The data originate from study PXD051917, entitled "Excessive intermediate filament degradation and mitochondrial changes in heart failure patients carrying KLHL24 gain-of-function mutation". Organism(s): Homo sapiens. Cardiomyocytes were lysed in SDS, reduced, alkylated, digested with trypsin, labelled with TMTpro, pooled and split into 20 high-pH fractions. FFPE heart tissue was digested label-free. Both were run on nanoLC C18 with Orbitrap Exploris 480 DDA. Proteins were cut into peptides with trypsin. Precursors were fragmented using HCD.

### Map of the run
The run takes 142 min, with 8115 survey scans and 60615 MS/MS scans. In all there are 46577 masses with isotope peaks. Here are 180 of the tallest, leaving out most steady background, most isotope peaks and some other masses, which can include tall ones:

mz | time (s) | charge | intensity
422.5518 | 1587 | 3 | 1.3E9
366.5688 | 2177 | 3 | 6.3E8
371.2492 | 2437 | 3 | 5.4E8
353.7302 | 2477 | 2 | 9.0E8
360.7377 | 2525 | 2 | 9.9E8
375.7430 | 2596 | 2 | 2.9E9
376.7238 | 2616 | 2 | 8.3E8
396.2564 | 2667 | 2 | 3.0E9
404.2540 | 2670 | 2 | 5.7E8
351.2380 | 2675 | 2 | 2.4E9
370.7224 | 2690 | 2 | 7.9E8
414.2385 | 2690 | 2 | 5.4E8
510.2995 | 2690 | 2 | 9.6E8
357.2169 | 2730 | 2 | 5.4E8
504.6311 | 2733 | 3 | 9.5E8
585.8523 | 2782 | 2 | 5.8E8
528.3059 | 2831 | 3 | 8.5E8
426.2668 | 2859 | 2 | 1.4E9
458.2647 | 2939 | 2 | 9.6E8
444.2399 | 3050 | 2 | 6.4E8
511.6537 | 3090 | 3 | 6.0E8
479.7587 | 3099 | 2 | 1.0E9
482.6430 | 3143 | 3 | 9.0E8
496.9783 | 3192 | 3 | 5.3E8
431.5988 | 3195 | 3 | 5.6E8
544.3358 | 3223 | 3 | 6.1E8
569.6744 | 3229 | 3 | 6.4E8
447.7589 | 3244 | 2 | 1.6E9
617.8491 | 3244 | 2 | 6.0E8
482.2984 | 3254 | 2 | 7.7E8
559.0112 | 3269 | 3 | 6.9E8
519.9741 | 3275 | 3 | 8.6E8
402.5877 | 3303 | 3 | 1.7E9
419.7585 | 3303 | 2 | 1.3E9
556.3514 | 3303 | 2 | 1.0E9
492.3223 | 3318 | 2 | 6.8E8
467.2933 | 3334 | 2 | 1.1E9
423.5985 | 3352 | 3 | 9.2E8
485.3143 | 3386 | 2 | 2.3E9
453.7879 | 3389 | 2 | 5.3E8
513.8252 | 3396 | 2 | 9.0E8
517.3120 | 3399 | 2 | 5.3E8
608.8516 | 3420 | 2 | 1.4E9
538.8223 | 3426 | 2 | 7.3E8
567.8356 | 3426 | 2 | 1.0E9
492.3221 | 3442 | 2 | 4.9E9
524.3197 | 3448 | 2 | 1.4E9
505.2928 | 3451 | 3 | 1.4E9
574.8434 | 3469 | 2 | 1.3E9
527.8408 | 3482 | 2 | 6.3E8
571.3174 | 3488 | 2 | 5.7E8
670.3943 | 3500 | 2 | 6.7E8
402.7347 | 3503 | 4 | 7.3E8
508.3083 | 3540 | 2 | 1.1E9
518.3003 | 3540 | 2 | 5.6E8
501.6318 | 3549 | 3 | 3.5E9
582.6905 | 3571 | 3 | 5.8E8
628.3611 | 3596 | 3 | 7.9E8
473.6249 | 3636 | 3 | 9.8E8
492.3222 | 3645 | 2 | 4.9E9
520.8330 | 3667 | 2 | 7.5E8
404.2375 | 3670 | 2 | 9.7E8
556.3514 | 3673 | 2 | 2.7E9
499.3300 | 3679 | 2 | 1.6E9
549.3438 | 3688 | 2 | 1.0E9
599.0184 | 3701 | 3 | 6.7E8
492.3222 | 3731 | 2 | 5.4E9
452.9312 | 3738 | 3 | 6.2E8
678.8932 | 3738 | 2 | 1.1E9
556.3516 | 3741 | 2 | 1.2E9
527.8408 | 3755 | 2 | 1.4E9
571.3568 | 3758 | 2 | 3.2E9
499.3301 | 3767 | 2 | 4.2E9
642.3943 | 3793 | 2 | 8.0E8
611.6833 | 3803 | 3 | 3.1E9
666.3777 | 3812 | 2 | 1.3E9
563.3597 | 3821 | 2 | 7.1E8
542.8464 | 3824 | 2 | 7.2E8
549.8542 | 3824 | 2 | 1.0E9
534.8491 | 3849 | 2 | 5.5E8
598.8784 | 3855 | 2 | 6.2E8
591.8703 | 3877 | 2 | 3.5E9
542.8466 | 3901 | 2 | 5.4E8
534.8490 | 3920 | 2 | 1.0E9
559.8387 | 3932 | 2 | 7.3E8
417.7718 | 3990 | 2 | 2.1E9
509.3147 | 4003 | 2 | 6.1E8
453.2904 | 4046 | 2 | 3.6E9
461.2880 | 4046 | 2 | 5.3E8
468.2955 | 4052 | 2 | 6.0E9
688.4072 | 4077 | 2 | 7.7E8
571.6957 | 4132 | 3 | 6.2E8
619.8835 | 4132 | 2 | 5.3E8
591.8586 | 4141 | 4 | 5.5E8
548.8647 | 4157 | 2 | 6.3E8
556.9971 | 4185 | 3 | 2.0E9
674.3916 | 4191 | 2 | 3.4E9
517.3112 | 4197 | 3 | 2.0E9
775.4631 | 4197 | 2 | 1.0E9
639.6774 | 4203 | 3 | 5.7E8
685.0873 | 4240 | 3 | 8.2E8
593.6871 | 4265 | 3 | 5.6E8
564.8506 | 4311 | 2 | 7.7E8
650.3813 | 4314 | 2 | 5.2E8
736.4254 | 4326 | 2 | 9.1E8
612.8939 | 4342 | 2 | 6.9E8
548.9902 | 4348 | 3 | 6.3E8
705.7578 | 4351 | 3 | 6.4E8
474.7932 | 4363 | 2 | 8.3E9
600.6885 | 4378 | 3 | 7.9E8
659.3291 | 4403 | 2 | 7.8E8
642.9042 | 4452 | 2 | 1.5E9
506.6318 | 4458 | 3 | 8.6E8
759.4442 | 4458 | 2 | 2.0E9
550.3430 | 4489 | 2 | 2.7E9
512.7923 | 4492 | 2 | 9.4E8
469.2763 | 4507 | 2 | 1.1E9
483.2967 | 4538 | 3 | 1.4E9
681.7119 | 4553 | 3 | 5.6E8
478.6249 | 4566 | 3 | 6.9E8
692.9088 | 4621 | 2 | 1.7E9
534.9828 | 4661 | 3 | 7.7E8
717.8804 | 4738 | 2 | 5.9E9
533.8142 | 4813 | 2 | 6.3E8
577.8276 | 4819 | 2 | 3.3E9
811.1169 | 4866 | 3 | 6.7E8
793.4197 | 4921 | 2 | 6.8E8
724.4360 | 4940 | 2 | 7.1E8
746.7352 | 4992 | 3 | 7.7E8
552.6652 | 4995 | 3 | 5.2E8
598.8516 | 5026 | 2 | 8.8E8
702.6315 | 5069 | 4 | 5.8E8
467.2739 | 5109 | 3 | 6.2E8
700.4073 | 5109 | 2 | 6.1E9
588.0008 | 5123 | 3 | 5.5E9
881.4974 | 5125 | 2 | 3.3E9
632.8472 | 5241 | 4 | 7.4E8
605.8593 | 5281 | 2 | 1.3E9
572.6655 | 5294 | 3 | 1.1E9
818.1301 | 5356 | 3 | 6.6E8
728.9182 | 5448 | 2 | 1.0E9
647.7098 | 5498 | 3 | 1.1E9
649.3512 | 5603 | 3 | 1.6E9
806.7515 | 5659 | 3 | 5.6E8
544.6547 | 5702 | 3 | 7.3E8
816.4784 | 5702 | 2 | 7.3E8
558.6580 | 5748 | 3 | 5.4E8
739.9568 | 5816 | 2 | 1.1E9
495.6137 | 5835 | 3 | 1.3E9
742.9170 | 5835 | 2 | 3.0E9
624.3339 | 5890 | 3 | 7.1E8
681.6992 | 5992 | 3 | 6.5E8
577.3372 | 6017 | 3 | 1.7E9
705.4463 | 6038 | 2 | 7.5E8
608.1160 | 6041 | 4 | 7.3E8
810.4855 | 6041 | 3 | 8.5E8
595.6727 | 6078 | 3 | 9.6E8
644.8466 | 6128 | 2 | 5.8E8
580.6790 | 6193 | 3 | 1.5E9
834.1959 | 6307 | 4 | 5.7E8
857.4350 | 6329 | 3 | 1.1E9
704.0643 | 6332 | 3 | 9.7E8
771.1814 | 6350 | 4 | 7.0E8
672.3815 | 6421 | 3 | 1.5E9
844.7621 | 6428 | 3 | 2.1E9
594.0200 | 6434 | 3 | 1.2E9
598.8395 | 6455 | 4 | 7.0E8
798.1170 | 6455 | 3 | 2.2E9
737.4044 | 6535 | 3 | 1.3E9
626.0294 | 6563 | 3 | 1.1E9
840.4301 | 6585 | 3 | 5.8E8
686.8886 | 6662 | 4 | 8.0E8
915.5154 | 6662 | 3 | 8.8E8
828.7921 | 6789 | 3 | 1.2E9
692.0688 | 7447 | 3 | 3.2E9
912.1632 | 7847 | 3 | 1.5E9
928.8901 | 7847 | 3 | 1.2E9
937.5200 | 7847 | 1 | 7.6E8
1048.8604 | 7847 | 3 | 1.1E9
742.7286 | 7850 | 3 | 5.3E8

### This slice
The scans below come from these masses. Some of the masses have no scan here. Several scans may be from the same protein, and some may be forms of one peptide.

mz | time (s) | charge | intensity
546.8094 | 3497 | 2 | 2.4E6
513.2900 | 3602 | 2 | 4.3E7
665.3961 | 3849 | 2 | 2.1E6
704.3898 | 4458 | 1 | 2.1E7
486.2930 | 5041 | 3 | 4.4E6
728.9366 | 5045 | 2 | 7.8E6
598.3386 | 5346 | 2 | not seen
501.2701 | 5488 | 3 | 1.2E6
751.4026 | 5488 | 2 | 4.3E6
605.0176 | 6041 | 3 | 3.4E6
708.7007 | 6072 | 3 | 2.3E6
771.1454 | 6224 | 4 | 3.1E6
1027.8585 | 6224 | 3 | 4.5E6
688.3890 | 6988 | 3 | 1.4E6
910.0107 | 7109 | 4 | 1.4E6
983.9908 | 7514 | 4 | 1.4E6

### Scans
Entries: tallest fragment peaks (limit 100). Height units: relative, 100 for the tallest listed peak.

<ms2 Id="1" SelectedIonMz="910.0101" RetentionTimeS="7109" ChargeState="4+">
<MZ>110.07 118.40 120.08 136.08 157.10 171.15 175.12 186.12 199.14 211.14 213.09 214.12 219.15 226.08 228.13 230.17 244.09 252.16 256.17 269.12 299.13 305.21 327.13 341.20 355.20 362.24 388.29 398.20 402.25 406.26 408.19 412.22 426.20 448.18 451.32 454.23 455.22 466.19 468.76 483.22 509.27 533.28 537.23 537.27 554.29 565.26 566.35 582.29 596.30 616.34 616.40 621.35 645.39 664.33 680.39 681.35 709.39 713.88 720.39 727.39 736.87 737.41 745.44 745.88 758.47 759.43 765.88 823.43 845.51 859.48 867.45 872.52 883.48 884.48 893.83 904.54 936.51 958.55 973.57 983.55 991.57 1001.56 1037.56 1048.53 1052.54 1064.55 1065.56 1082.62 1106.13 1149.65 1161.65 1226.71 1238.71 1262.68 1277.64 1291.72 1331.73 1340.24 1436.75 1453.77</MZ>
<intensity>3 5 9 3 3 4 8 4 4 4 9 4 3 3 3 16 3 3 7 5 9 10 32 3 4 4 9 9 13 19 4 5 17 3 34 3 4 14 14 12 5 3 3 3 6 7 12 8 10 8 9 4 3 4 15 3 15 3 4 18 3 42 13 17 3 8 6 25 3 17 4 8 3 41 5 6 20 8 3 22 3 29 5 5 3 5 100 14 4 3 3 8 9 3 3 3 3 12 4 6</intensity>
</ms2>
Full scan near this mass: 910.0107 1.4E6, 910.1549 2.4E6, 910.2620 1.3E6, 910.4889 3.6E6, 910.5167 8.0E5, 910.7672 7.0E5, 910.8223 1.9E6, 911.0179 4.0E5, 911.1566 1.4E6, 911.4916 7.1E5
ID: (tmtpro)-TPLENVPGNLSPIK(tmtpro)DPDRLLQDVDINR [99%]
From: Neurobeachin (NBEA, Q8NFP9)
Ion assignments:
406.26: b1+
727.39: y12++
859.48: b5+
745.44: b4+
402.25: y3+
1340.24: y21++
305.21: intact tag
616.40: b3+
958.55: b6+
616.34: y5+
175.12: y1+
1453.77: y12+
893.83: y21+++
1106.13: y16++
621.35: y10++
1436.75: y12-NH3+
1149.65: y17++
1331.73: y21-NH3++
1291.72: y20++
Further peaks fit a co-eluting peptide: (tmtpro)-GM(ox)SLNLEPDNVGVVVFGNDK(tmtpro) [z=3] - y1+ 451.32, b2+ 509.27, y2+ 566.35, b3+ 596.30, y3+ 680.39, b4+ 709.39, y4+ 737.41, b5+ 823.43, y5+ 884.48, b6+ 936.51, y6+ 983.55, b7+ 1065.56, y7+ 1082.62, y9+ 1238.71, b9+ 1277.64

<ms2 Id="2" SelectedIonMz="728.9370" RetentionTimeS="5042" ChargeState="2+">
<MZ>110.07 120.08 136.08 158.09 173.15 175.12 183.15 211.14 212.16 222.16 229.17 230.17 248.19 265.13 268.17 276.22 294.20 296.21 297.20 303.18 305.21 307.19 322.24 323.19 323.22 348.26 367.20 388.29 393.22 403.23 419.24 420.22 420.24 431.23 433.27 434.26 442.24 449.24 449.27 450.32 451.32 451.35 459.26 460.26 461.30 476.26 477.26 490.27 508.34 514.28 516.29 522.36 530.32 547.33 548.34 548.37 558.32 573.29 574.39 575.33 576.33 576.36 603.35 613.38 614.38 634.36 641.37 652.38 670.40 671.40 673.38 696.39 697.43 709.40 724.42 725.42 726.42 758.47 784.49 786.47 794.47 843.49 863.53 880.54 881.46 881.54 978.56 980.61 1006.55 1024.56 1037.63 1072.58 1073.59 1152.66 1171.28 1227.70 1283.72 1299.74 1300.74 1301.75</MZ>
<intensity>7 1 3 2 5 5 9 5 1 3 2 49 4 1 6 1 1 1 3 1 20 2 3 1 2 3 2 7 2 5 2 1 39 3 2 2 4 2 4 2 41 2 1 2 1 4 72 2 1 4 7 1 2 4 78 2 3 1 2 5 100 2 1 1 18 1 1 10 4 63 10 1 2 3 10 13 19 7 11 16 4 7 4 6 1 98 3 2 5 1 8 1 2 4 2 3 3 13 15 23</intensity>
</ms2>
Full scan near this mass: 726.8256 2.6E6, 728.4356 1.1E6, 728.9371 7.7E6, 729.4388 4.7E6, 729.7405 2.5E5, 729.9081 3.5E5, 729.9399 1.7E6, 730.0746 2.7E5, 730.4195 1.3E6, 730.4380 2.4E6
ID: (tmtpro)-DGVPIGYK(tmtpro) [99%]
From: Peptidyl-prolyl cis-trans isomerase H (PPIH, O43447)
Ion assignments:
576.33: b3+
881.54: y5+
548.34: a3+
477.26: b2+
671.40: y3+
451.32: y1+
420.24: b1+
305.21: intact tag
614.38: y2+
786.47: b5+
784.49: y4+
673.38: b4+
183.15: internal PI-CO
1037.63: y7+
843.49: b6+
758.47: a5+
268.17: internal PIG
211.14: internal PI
1006.55: b7+
449.27: a2+
136.08: Imm-Y
431.23: internal PIGY
978.56: a7+
558.32: b3-H2O+
980.61: y6+

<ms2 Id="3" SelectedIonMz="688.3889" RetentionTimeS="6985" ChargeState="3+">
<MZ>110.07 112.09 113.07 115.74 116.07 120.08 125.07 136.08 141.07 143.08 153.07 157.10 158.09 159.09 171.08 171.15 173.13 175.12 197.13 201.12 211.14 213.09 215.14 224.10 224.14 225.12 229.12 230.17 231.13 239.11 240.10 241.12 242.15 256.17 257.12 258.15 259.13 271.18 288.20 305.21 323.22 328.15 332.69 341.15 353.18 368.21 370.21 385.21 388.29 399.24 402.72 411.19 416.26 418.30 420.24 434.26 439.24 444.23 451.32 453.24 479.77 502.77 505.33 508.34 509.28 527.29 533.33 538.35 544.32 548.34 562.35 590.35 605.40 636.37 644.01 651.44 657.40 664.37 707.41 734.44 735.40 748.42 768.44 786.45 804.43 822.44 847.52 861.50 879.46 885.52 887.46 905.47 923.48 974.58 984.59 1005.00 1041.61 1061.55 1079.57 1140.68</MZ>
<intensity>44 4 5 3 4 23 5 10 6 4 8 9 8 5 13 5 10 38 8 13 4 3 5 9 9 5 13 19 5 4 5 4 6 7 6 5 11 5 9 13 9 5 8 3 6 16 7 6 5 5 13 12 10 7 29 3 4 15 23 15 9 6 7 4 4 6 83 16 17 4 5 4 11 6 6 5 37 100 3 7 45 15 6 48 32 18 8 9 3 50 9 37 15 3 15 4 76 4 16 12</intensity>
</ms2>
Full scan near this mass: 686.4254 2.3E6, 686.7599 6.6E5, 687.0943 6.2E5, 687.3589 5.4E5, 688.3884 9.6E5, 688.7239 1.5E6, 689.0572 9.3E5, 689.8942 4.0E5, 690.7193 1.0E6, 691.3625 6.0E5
ID: (tmtpro)-DLMASTVGVVEIQQLR [99%]
From: Rho guanine nucleotide exchange factor 10 (ARHGEF10, O15013)
Ion assignments:
664.37: b3+
533.33: b2+
1041.61: y9+
885.52: y7+
786.45: y6+
735.40: b4+
175.12: y1+
657.40: y5+
905.47: b6-H2O+
804.43: b5-H2O+
420.24: b1+
822.44: b5+
544.32: y4+
1079.57: b8+
984.59: y8+
923.48: b6+
229.12: internal VE
305.21: intact tag
201.12: internal TV
1140.68: y10+
173.13: internal TV-CO
416.26: y3+
157.10: internal VG
288.20: y2+
158.09: y1-NH3+
256.17: internal VGV
505.33: a2+
370.21: internal IQQ
257.12: internal QQ
385.21: internal GVVE
242.15: internal IQ
636.37: a3+
527.29: y4-NH3+
768.44: y6-H2O+
271.18: y2-NH3+
258.15: internal TVG
399.24: y3-NH3+
112.09: Imm-R-NH3
707.41: a4+
434.26: y7-H2O++

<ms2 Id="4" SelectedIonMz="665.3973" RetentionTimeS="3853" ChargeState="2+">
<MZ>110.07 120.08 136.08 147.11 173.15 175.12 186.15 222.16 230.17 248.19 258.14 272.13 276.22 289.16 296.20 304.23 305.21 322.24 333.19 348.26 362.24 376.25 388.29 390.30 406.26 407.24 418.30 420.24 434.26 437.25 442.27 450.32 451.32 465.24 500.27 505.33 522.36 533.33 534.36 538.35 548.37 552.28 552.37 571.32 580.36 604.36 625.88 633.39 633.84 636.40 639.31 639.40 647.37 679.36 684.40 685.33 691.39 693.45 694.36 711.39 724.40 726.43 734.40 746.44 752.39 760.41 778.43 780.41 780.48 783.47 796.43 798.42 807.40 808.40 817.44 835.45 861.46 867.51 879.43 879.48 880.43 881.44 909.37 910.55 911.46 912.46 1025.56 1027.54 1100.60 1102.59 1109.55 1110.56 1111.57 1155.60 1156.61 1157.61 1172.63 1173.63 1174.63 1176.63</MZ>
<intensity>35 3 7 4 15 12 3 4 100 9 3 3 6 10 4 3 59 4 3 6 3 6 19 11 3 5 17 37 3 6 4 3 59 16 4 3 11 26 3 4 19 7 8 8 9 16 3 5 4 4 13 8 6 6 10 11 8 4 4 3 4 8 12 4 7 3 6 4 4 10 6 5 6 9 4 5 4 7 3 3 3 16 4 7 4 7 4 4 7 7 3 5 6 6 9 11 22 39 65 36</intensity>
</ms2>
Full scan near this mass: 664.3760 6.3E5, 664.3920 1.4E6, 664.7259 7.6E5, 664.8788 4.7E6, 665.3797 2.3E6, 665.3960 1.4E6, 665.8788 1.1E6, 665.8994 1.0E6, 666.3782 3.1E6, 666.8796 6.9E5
ID: (tmtpro)-DLASSTK(tmtpro) [99%]
From: Neurobeachin (NBEA, Q8NFP9)
Ion assignments:
451.32: y1+
305.21: intact tag
420.24: b1+
533.33: b2+
604.36: b3+
691.39: b4+
726.43: y4+
552.37: y2+
639.40: y3+
910.55: y6+
778.43: b5+
861.46: b6-H2O+
505.33: a2+
760.41: b5-H2O+
534.36: y2-H2O+

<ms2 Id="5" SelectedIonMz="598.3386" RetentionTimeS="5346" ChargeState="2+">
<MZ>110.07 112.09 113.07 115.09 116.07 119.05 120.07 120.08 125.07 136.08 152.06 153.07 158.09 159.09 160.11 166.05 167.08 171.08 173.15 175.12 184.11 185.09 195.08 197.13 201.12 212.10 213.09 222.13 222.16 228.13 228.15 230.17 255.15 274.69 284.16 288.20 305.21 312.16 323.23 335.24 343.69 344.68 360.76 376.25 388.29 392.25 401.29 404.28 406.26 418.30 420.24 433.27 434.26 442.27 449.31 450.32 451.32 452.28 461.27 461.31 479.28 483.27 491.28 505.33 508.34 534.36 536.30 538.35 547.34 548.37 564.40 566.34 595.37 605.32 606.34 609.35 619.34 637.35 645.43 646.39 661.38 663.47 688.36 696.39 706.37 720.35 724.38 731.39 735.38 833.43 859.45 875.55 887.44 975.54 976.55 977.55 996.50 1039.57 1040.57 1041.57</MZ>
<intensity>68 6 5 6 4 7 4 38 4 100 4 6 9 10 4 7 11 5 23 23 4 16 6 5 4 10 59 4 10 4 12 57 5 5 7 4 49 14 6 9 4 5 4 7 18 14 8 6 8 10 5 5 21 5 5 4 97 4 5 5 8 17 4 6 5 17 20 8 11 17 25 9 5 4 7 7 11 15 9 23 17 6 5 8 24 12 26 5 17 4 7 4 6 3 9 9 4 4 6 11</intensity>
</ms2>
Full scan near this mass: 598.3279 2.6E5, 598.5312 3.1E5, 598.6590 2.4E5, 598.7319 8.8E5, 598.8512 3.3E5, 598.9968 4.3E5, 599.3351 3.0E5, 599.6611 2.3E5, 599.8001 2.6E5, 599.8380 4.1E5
ID: unassigned

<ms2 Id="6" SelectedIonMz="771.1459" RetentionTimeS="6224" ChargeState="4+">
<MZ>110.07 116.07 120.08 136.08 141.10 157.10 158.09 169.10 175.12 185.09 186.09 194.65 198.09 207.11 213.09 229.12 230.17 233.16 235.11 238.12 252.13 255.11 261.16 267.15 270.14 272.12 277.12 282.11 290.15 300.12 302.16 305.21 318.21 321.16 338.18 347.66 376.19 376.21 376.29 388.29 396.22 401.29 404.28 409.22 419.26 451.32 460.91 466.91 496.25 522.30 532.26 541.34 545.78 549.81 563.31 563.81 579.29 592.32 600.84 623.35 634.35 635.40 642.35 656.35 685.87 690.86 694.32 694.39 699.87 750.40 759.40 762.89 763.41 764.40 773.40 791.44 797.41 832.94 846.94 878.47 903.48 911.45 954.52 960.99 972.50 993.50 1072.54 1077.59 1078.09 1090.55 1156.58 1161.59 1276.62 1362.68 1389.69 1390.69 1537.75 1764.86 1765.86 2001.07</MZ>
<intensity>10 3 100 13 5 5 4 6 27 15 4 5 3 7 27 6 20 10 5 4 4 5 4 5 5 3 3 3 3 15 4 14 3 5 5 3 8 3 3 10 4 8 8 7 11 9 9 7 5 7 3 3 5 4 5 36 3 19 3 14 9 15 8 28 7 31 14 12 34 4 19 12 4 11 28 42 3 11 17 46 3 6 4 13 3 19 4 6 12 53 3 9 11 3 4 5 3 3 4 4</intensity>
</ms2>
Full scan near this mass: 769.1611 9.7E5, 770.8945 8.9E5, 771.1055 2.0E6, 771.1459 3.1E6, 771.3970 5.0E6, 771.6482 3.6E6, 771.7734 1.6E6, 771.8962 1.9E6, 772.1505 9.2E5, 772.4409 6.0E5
ID: (tmtpro)-NC(cam)DK(tmtpro)GQSFFIDAPDSPATLAYR [99%]
From: Cytosolic Fe-S cluster assembly factor NUBP1 (NUBP1, P53384)
Ion assignments:
120.08: Imm-F
1090.55: y10+
878.47: y8+
791.44: y7+
563.81: b4++
699.87: b7++
690.86: b7-H2O++
656.35: b6++
773.40: b8++
213.09: internal PD
175.12: y1+
592.32: b5++
993.50: y9+
846.94: b9++
185.09: internal SP
300.12: internal PDS
694.32: b3+
305.21: intact tag
623.35: y5+
136.08: Imm-Y
960.99: b11++
694.39: y6+
764.40: b8-H2O++
419.26: b1+
1276.62: y12+
233.16: internal FI-CO
1161.59: y11+
376.19: internal FID
409.22: y3+
207.11: internal SF-CO
522.30: y4+
169.10: internal AP
229.12: internal ID
141.10: internal AP-CO
270.14: internal PAT
338.18: y2+
545.78: y10++
321.16: y2-NH3+
157.10: internal SP-CO
235.11: internal SF
158.09: y1-NH3+
186.09: internal GQ
396.22: y7++
252.13: internal PAT-H2O
1072.54: y10-H2O+
261.16: internal FI
579.29: b2+
282.11: internal PDS-H2O
903.48: b10++

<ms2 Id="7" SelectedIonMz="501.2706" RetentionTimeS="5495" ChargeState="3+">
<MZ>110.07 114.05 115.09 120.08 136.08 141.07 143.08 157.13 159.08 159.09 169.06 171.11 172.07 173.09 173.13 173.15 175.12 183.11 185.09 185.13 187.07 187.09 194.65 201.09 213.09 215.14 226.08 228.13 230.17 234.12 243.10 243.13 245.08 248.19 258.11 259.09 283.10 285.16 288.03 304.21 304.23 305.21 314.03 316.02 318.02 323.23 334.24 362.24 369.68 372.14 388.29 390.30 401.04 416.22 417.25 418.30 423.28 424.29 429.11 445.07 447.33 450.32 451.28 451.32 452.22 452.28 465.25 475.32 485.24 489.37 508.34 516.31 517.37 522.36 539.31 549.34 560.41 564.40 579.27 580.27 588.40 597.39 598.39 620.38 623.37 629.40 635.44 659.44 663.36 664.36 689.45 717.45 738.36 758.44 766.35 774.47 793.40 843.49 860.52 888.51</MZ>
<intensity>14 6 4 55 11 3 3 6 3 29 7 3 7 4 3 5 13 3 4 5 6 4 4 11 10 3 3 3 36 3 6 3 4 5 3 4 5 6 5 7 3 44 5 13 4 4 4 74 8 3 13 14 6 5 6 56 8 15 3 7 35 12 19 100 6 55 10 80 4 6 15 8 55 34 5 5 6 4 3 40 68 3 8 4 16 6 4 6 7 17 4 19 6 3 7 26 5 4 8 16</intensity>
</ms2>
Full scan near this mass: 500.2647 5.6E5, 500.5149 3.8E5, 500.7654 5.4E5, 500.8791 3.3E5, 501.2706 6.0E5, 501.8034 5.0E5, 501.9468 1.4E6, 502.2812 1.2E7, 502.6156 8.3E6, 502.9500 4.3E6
ID: (tmtpro)-C(cam)DWLDGK(tmtpro) [95%]
From: Peptidyl-prolyl cis-trans isomerase H (PPIH, O43447)
Ion assignments:
451.32: y1+
305.21: intact tag
580.27: b2+
159.09: Imm-W
623.37: y3+
508.34: y2+
465.25: b1+
766.35: b3+
738.36: a3+

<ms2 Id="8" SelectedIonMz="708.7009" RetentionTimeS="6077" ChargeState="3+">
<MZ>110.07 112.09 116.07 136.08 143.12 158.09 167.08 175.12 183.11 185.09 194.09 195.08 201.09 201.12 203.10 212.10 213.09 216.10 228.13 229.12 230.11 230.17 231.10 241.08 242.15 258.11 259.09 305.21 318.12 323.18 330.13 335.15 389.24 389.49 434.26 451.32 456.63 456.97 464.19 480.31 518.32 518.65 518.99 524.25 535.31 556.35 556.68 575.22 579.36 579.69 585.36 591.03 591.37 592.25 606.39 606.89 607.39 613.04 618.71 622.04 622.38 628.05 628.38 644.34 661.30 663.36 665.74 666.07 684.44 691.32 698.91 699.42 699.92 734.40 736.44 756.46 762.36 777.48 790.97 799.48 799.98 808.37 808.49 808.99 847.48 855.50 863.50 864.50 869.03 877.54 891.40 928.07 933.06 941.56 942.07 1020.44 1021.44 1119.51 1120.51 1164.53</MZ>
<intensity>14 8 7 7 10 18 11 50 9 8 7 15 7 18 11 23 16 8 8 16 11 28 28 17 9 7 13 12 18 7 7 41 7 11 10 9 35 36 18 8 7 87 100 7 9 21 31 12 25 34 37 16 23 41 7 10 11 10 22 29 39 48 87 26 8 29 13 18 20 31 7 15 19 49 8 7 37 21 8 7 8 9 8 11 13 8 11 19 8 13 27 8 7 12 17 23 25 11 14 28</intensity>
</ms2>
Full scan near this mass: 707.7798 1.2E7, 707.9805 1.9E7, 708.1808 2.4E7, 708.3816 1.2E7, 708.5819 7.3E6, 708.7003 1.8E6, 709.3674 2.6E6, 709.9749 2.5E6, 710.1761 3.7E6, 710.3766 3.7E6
ID: (tmtpro)-ETQAILPMQFHSFDR [90%]
From: Neurobeachin (NBEA, Q8NFP9)
Ion assignments:
175.12: y1+
734.40: b4+
663.36: b3+
1164.53: y9+
158.09: y1-NH3+
110.07: Imm-H
847.48: b5+
305.21: intact tag
434.26: b1+
535.31: b2+
808.37: y6+
661.30: y5+
112.09: Imm-R-NH3
524.25: y4+

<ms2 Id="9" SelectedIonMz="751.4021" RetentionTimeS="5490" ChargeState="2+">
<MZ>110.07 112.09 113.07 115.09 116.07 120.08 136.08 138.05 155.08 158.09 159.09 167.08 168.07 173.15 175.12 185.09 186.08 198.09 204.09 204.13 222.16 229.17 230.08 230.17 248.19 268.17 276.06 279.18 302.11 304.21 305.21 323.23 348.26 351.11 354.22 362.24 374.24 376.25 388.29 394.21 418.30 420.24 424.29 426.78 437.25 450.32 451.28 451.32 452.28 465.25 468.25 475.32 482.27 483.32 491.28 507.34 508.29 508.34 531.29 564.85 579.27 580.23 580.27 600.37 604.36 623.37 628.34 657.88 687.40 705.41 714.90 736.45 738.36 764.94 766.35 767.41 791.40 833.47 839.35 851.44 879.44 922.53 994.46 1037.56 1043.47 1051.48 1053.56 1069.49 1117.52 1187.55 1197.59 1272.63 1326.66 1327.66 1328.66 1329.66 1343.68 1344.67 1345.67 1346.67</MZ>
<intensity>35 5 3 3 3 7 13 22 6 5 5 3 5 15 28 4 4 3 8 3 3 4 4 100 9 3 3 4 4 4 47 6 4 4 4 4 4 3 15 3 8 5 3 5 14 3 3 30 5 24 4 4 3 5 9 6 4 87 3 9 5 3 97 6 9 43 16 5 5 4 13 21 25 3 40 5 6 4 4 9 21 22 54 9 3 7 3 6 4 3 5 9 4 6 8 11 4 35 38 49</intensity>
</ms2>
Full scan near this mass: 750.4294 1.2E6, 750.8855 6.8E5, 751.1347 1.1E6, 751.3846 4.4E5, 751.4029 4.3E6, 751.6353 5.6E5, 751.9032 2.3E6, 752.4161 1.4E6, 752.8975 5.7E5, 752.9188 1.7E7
Same neutral mass as scan 7, at another charge and at about the same time. The peaks in common include that scan's b1+, b2+, b3+, y1+, y2+ and y3+.
ID: (tmtpro)-C(cam)DWLDGK(tmtpro) [99%]
From: Peptidyl-prolyl cis-trans isomerase H (PPIH, O43447)
Ion assignments:
580.27: b2+
508.34: y2+
994.46: b5+
305.21: intact tag
623.37: y3+
766.35: b3+
451.32: y1+
738.36: a3+
465.25: b1+
922.53: y5+
879.44: b4+
736.45: y4+
437.25: a1+
851.44: a4+
1037.56: y6+
1051.48: b6+
159.09: Imm-W

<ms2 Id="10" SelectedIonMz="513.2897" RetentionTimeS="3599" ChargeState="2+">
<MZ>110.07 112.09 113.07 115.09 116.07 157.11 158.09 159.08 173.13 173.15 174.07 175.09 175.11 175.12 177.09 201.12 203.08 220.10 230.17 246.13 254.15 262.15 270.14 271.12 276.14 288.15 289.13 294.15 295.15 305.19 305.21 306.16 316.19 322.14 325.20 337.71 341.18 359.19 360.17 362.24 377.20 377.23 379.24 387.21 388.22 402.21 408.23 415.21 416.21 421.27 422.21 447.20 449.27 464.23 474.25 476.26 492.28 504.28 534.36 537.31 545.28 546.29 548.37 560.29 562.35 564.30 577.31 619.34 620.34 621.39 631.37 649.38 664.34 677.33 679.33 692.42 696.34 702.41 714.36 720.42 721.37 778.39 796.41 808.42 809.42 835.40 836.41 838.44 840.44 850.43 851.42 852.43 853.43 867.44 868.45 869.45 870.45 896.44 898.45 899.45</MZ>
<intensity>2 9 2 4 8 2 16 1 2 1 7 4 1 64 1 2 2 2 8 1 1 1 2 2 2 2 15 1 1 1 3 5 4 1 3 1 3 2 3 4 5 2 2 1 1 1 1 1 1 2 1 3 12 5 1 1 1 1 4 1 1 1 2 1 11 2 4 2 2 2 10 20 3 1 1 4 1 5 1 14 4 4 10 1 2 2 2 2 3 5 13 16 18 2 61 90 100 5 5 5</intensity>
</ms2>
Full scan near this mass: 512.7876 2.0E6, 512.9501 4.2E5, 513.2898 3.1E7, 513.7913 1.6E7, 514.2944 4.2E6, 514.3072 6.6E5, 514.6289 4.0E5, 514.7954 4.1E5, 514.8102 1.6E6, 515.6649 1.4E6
ID: (tmtpro)-GSLSAMR [99%]
From: Glutathione S-transferase kappa 1 (GSTK1, Q9Y2Q3)
Ion assignments:
175.12: y1+
649.38: b4+
158.09: y1-NH3+
289.13: y2-NH3+
720.42: b5+
449.27: b2+
562.35: b3+
631.37: b4-H2O+
112.09: Imm-R-NH3
306.16: y2+
702.41: b5-H2O+
377.20: y3+
464.23: y4+
577.31: y5+
692.42: a5+
362.24: b1+
534.36: a3+
360.17: y3-NH3+
447.20: y4-NH3+
305.21: intact tag
664.34: y6+
157.11: y1-H2O+
270.14: internal SLS-H2O
621.39: a4+
421.27: a2+
359.19: internal SLSA
288.15: internal SLS
504.28: prec-H2O++
560.29: y5-NH3+

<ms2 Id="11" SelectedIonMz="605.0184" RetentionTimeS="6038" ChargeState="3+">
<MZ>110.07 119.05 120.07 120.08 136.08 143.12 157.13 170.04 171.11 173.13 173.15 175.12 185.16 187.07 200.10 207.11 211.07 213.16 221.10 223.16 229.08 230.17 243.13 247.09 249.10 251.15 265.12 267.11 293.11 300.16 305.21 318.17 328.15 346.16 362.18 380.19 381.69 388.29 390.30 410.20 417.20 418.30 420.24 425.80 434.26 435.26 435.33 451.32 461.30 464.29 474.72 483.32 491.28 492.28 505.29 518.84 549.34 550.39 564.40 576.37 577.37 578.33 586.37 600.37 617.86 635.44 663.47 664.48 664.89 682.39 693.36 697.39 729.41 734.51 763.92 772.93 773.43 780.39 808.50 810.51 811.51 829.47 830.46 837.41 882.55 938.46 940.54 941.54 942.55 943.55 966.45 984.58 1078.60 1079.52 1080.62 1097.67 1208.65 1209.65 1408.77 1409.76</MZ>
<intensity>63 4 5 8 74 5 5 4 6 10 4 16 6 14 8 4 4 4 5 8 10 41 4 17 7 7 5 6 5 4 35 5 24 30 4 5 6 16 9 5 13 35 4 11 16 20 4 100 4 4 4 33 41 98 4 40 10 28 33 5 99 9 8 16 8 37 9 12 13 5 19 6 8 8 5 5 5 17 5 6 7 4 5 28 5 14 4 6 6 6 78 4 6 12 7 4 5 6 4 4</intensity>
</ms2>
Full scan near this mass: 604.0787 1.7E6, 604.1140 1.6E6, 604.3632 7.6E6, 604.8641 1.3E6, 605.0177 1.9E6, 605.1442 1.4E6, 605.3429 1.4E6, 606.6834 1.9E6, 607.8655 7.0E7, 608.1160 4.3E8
ID: (tmtpro)-LC(cam)DSGELVAIK(tmtpro) [99%]
From: Glycogen synthase kinase-3 beta (GSK3B, P49841)
Ion assignments:
451.32: y1+
966.45: b6+
635.44: y3+
305.21: intact tag
418.30: b1+
564.40: y2+
837.41: b5+
693.36: b3+
780.39: b4+
938.46: a6+
390.30: a1+
578.33: b2+
734.51: y4+
300.16: internal GEL

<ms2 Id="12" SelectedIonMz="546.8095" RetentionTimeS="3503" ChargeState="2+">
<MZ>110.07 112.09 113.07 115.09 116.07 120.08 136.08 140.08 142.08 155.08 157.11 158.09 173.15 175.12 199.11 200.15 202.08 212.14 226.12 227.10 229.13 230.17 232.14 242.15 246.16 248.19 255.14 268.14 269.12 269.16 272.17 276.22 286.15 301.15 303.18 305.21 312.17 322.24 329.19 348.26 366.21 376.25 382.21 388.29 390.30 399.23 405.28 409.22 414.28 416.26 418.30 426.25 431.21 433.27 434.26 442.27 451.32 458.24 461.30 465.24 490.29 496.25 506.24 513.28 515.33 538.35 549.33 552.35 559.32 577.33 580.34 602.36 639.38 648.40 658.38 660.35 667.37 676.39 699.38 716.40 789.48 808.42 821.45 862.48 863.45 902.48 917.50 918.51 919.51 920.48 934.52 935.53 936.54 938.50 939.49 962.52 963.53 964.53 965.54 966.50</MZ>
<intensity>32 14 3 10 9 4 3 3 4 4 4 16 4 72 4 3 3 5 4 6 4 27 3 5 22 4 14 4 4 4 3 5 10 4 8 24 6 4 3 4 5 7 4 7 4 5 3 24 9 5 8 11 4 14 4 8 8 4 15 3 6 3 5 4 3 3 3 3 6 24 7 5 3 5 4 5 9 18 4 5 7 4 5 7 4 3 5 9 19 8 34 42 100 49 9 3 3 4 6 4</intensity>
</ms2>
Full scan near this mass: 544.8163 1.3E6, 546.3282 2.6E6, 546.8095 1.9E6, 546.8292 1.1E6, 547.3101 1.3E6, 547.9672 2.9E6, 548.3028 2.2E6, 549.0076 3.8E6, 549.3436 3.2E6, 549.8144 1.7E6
ID: (tmtpro)-QFSPGPR [99%]
From: Neurobeachin (NBEA, Q8NFP9)
Ion assignments:
175.12: y1+
409.22: y4-NH3+
305.21: intact tag
158.09: y1-NH3+
255.14: y2-NH3+
433.27: b1+
112.09: Imm-R-NH3
426.25: y4+
667.37: b3+
580.34: b2+
312.17: y3-NH3+
660.35: y6+
821.45: b5+
120.08: Imm-F
157.11: y1-H2O+
513.28: y5+
272.17: y2+
639.38: a3+
496.25: y5-NH3+
552.35: a2+
329.19: y3+
405.28: a1+
Further peaks fit a co-eluting peptide: (tmtpro)-ANSVLQR [z=2] - y2+ 303.18, y3+ 416.26, b2+ 490.29, y4+ 515.33, b3+ 577.33, y5+ 602.36, b4+ 676.39, y6+ 716.40, b5+ 789.48

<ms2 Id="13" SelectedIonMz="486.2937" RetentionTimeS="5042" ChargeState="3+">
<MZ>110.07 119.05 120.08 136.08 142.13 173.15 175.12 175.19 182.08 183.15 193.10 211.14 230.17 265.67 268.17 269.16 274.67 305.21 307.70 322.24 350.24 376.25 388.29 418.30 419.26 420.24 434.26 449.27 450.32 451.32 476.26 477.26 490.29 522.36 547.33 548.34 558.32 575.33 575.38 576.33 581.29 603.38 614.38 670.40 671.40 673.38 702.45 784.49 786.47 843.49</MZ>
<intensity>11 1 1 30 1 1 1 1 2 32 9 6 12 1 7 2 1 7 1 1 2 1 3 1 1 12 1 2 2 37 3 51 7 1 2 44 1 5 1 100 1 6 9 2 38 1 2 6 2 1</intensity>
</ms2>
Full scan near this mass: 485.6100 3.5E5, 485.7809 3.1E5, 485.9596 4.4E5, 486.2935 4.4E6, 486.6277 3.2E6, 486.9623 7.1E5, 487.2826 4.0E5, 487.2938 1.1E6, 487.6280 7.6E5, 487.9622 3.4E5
Same neutral mass as scan 2, at another charge and at about the same time. Recurring here: that scan's b3+, b4+, b5+, b6+, y1+, y2+, y3+ and y4+.
ID: (tmtpro)-DGVPIGYK(tmtpro) [99%]
From: Peptidyl-prolyl cis-trans isomerase H (PPIH, O43447)
Ion assignments:
576.33: b3+
477.26: b2+
548.34: a3+
671.40: y3+
451.32: y1+
183.15: internal PI-CO
136.08: Imm-Y
420.24: b1+
614.38: y2+
305.21: intact tag
268.17: internal PIG
784.49: y4+
211.14: internal PI
449.27: a2+
786.47: b5+
673.38: b4+
843.49: b6+
558.32: b3-H2O+
307.70: y2++

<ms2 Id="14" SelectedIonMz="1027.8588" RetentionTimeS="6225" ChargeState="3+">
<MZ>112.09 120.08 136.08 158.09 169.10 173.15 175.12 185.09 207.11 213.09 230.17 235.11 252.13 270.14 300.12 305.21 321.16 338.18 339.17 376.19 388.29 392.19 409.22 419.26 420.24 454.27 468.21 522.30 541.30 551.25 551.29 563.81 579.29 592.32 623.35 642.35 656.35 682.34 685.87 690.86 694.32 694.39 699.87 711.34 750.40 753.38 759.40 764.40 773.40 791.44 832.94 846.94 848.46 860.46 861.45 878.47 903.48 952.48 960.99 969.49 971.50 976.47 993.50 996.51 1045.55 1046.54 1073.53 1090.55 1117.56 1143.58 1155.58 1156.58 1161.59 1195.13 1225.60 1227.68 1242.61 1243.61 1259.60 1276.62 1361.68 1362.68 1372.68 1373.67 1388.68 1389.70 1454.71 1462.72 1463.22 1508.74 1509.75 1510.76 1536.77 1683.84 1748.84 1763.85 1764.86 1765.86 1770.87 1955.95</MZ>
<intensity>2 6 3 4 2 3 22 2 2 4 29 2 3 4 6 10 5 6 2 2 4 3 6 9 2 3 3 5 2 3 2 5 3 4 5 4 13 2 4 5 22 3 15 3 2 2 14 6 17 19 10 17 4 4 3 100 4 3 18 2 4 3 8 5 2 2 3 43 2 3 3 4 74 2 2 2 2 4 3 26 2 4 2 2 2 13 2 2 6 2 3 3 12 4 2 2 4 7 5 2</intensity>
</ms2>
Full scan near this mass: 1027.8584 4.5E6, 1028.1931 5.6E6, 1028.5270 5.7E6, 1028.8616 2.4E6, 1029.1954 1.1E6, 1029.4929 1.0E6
The same neutral mass as scan 6, at another charge and at about the same time. Shared peaks include that scan's y5+, y6+, y7+, y8+, y9+, y10+, y11+ and y12+.
ID: (tmtpro)-NC(cam)DK(tmtpro)GQSFFIDAPDSPATLAYR [99%]
From: Cytosolic Fe-S cluster assembly factor NUBP1 (NUBP1, P53384)
Ion assignments:
878.47: y8+
1161.59: y11+
1090.55: y10+
1276.62: y12+
175.12: y1+
694.32: b3+
791.44: y7+
960.99: b11++
846.94: b9++
773.40: b8++
699.87: b7++
1389.70: y13+
656.35: b6++
1536.77: y14+
305.21: intact tag
419.26: b1+
993.50: y9+
409.22: y3+
764.40: b8-H2O++
300.12: internal PDS
120.08: Imm-F
338.18: y2+
522.30: y4+
563.81: b4++
623.35: y5+
690.86: b7-H2O++
1770.87: y16+
321.16: y2-NH3+
996.51: b12++
903.48: b10++
213.09: internal PD
592.32: b5++
158.09: y1-NH3+
860.46: y8-H2O+
270.14: internal PAT
1683.84: y15+
252.13: internal PAT-H2O
1143.58: y11-H2O+
1073.53: y10-NH3+
976.47: y9-NH3+
694.39: y6+
1259.60: y12-NH3+
861.45: y8-NH3+
468.21: internal PDSPA
952.48: b11-NH3++
136.08: Imm-Y
392.19: y3-NH3+
579.29: b2+
454.27: internal PATLA
1955.95: y18+
169.10: internal AP
185.09: internal SP
551.29: a2+
235.11: internal SF
112.09: Imm-R-NH3
207.11: internal SF-CO
376.19: internal FID

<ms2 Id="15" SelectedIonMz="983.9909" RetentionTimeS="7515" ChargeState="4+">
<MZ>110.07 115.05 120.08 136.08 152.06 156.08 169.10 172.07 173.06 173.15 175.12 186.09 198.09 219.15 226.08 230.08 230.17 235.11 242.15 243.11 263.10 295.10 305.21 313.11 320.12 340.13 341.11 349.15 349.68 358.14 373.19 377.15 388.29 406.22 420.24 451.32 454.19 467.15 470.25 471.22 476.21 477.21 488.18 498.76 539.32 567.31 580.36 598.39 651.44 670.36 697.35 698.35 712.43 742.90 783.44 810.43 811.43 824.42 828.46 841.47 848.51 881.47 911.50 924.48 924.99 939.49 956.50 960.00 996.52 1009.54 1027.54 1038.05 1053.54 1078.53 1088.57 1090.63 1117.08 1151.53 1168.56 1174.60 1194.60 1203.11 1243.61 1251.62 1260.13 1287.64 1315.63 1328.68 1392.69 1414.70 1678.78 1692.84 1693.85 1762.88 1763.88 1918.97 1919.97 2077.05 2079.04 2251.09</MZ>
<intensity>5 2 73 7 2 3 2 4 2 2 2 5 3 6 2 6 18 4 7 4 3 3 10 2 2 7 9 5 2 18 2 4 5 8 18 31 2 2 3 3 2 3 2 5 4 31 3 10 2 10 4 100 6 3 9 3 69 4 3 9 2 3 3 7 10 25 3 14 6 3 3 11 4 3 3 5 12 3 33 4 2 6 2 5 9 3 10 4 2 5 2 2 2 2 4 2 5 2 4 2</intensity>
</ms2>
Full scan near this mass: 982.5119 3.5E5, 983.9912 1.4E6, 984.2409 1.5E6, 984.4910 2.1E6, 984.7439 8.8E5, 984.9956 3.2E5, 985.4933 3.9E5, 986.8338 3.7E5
ID: (tmtpro)-DFMIQGGDFVNGDGTGVASIYRGPFADENFK(tmtpro) [99%]
From: Peptidyl-prolyl cis-trans isomerase H (PPIH, O43447)
Ion assignments:
698.35: b3+
120.08: Imm-F
811.43: b4+
1168.56: b8+
567.31: b2+
451.32: y1+
939.49: b5+
358.14: internal QGGD
420.24: b1+
960.00: y14++
1117.08: y18++
1038.05: y16++
924.99: y13++ iso1
598.39: y2+
1315.63: b9+
670.36: a3+
305.21: intact tag
841.47: y4+
783.44: a4+
1260.13: y21++
242.15: internal IQ
924.48: y13++
136.08: Imm-Y
230.08: internal GGD
712.43: y3+
996.52: b6+
1203.11: y20++
1414.70: b10+
186.09: internal QG
1251.62: y21-NH3++
172.07: internal NG
243.11: internal QGG
824.42: y11++
1053.54: b7+
1328.68: y9+
1174.60: y7+
235.11: internal DF-CO
377.15: internal GGDF
539.32: a2+
1009.54: y15++
1287.64: a9+
1027.54: y6+
1151.53: b8-NH3+
956.50: y5+
263.10: internal DF
911.50: a5+
1088.57: y17++
742.90: y10++
320.12: internal GDF
476.21: internal DFVN
115.05: internal GG
373.19: internal MIQ
1194.60: y20-NH3++
173.06: internal GD

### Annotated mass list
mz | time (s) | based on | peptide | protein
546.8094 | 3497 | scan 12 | (tmtpro)-QFSPGPR | NBEA
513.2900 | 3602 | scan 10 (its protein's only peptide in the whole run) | (tmtpro)-GSLSAMR | GSTK1 (rests on one peptide)
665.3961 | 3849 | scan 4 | (tmtpro)-DLASSTK(tmtpro) | NBEA
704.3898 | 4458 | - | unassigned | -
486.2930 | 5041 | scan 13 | (tmtpro)-DGVPIGYK(tmtpro) | PPIH
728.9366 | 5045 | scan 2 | (tmtpro)-DGVPIGYK(tmtpro) | PPIH
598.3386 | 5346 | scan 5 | unassigned | -
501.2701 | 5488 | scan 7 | (tmtpro)-C(cam)DWLDGK(tmtpro) | PPIH
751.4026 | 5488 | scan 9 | (tmtpro)-C(cam)DWLDGK(tmtpro) | PPIH
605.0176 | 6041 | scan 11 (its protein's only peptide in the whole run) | (tmtpro)-LC(cam)DSGELVAIK(tmtpro) | GSK3B (rests on one peptide)
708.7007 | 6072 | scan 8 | (tmtpro)-ETQAILPMQFHSFDR | NBEA
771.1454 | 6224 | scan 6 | (tmtpro)-NC(cam)DK(tmtpro)GQSFFIDAPDSPATLAYR | NUBP1
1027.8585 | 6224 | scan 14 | (tmtpro)-NC(cam)DK(tmtpro)GQSFFIDAPDSPATLAYR | NUBP1
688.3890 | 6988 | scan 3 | (tmtpro)-DLMASTVGVVEIQQLR | ARHGEF10
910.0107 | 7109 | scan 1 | (tmtpro)-TPLENVPGNLSPIK(tmtpro)DPDRLLQDVDINR | NBEA
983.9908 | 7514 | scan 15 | (tmtpro)-DFMIQGGDFVNGDGTGVASIYRGPFADENFK(tmtpro) | PPIH

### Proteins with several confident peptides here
- Scans 1, 4, 8 and 12: 4 peptides of Neurobeachin (NBEA, Q8NFP9). These scans cover residues 1224-1230, 1319-1325, 1519-1545 and 1775-1789 of its 2946 residues.
- Scans 2, 7, 9, 13 and 15: 3 peptides of Peptidyl-prolyl cis-trans isomerase H (PPIH, O43447). These scans cover residues 54-61, 71-101 and 131-137 of its 177 residues.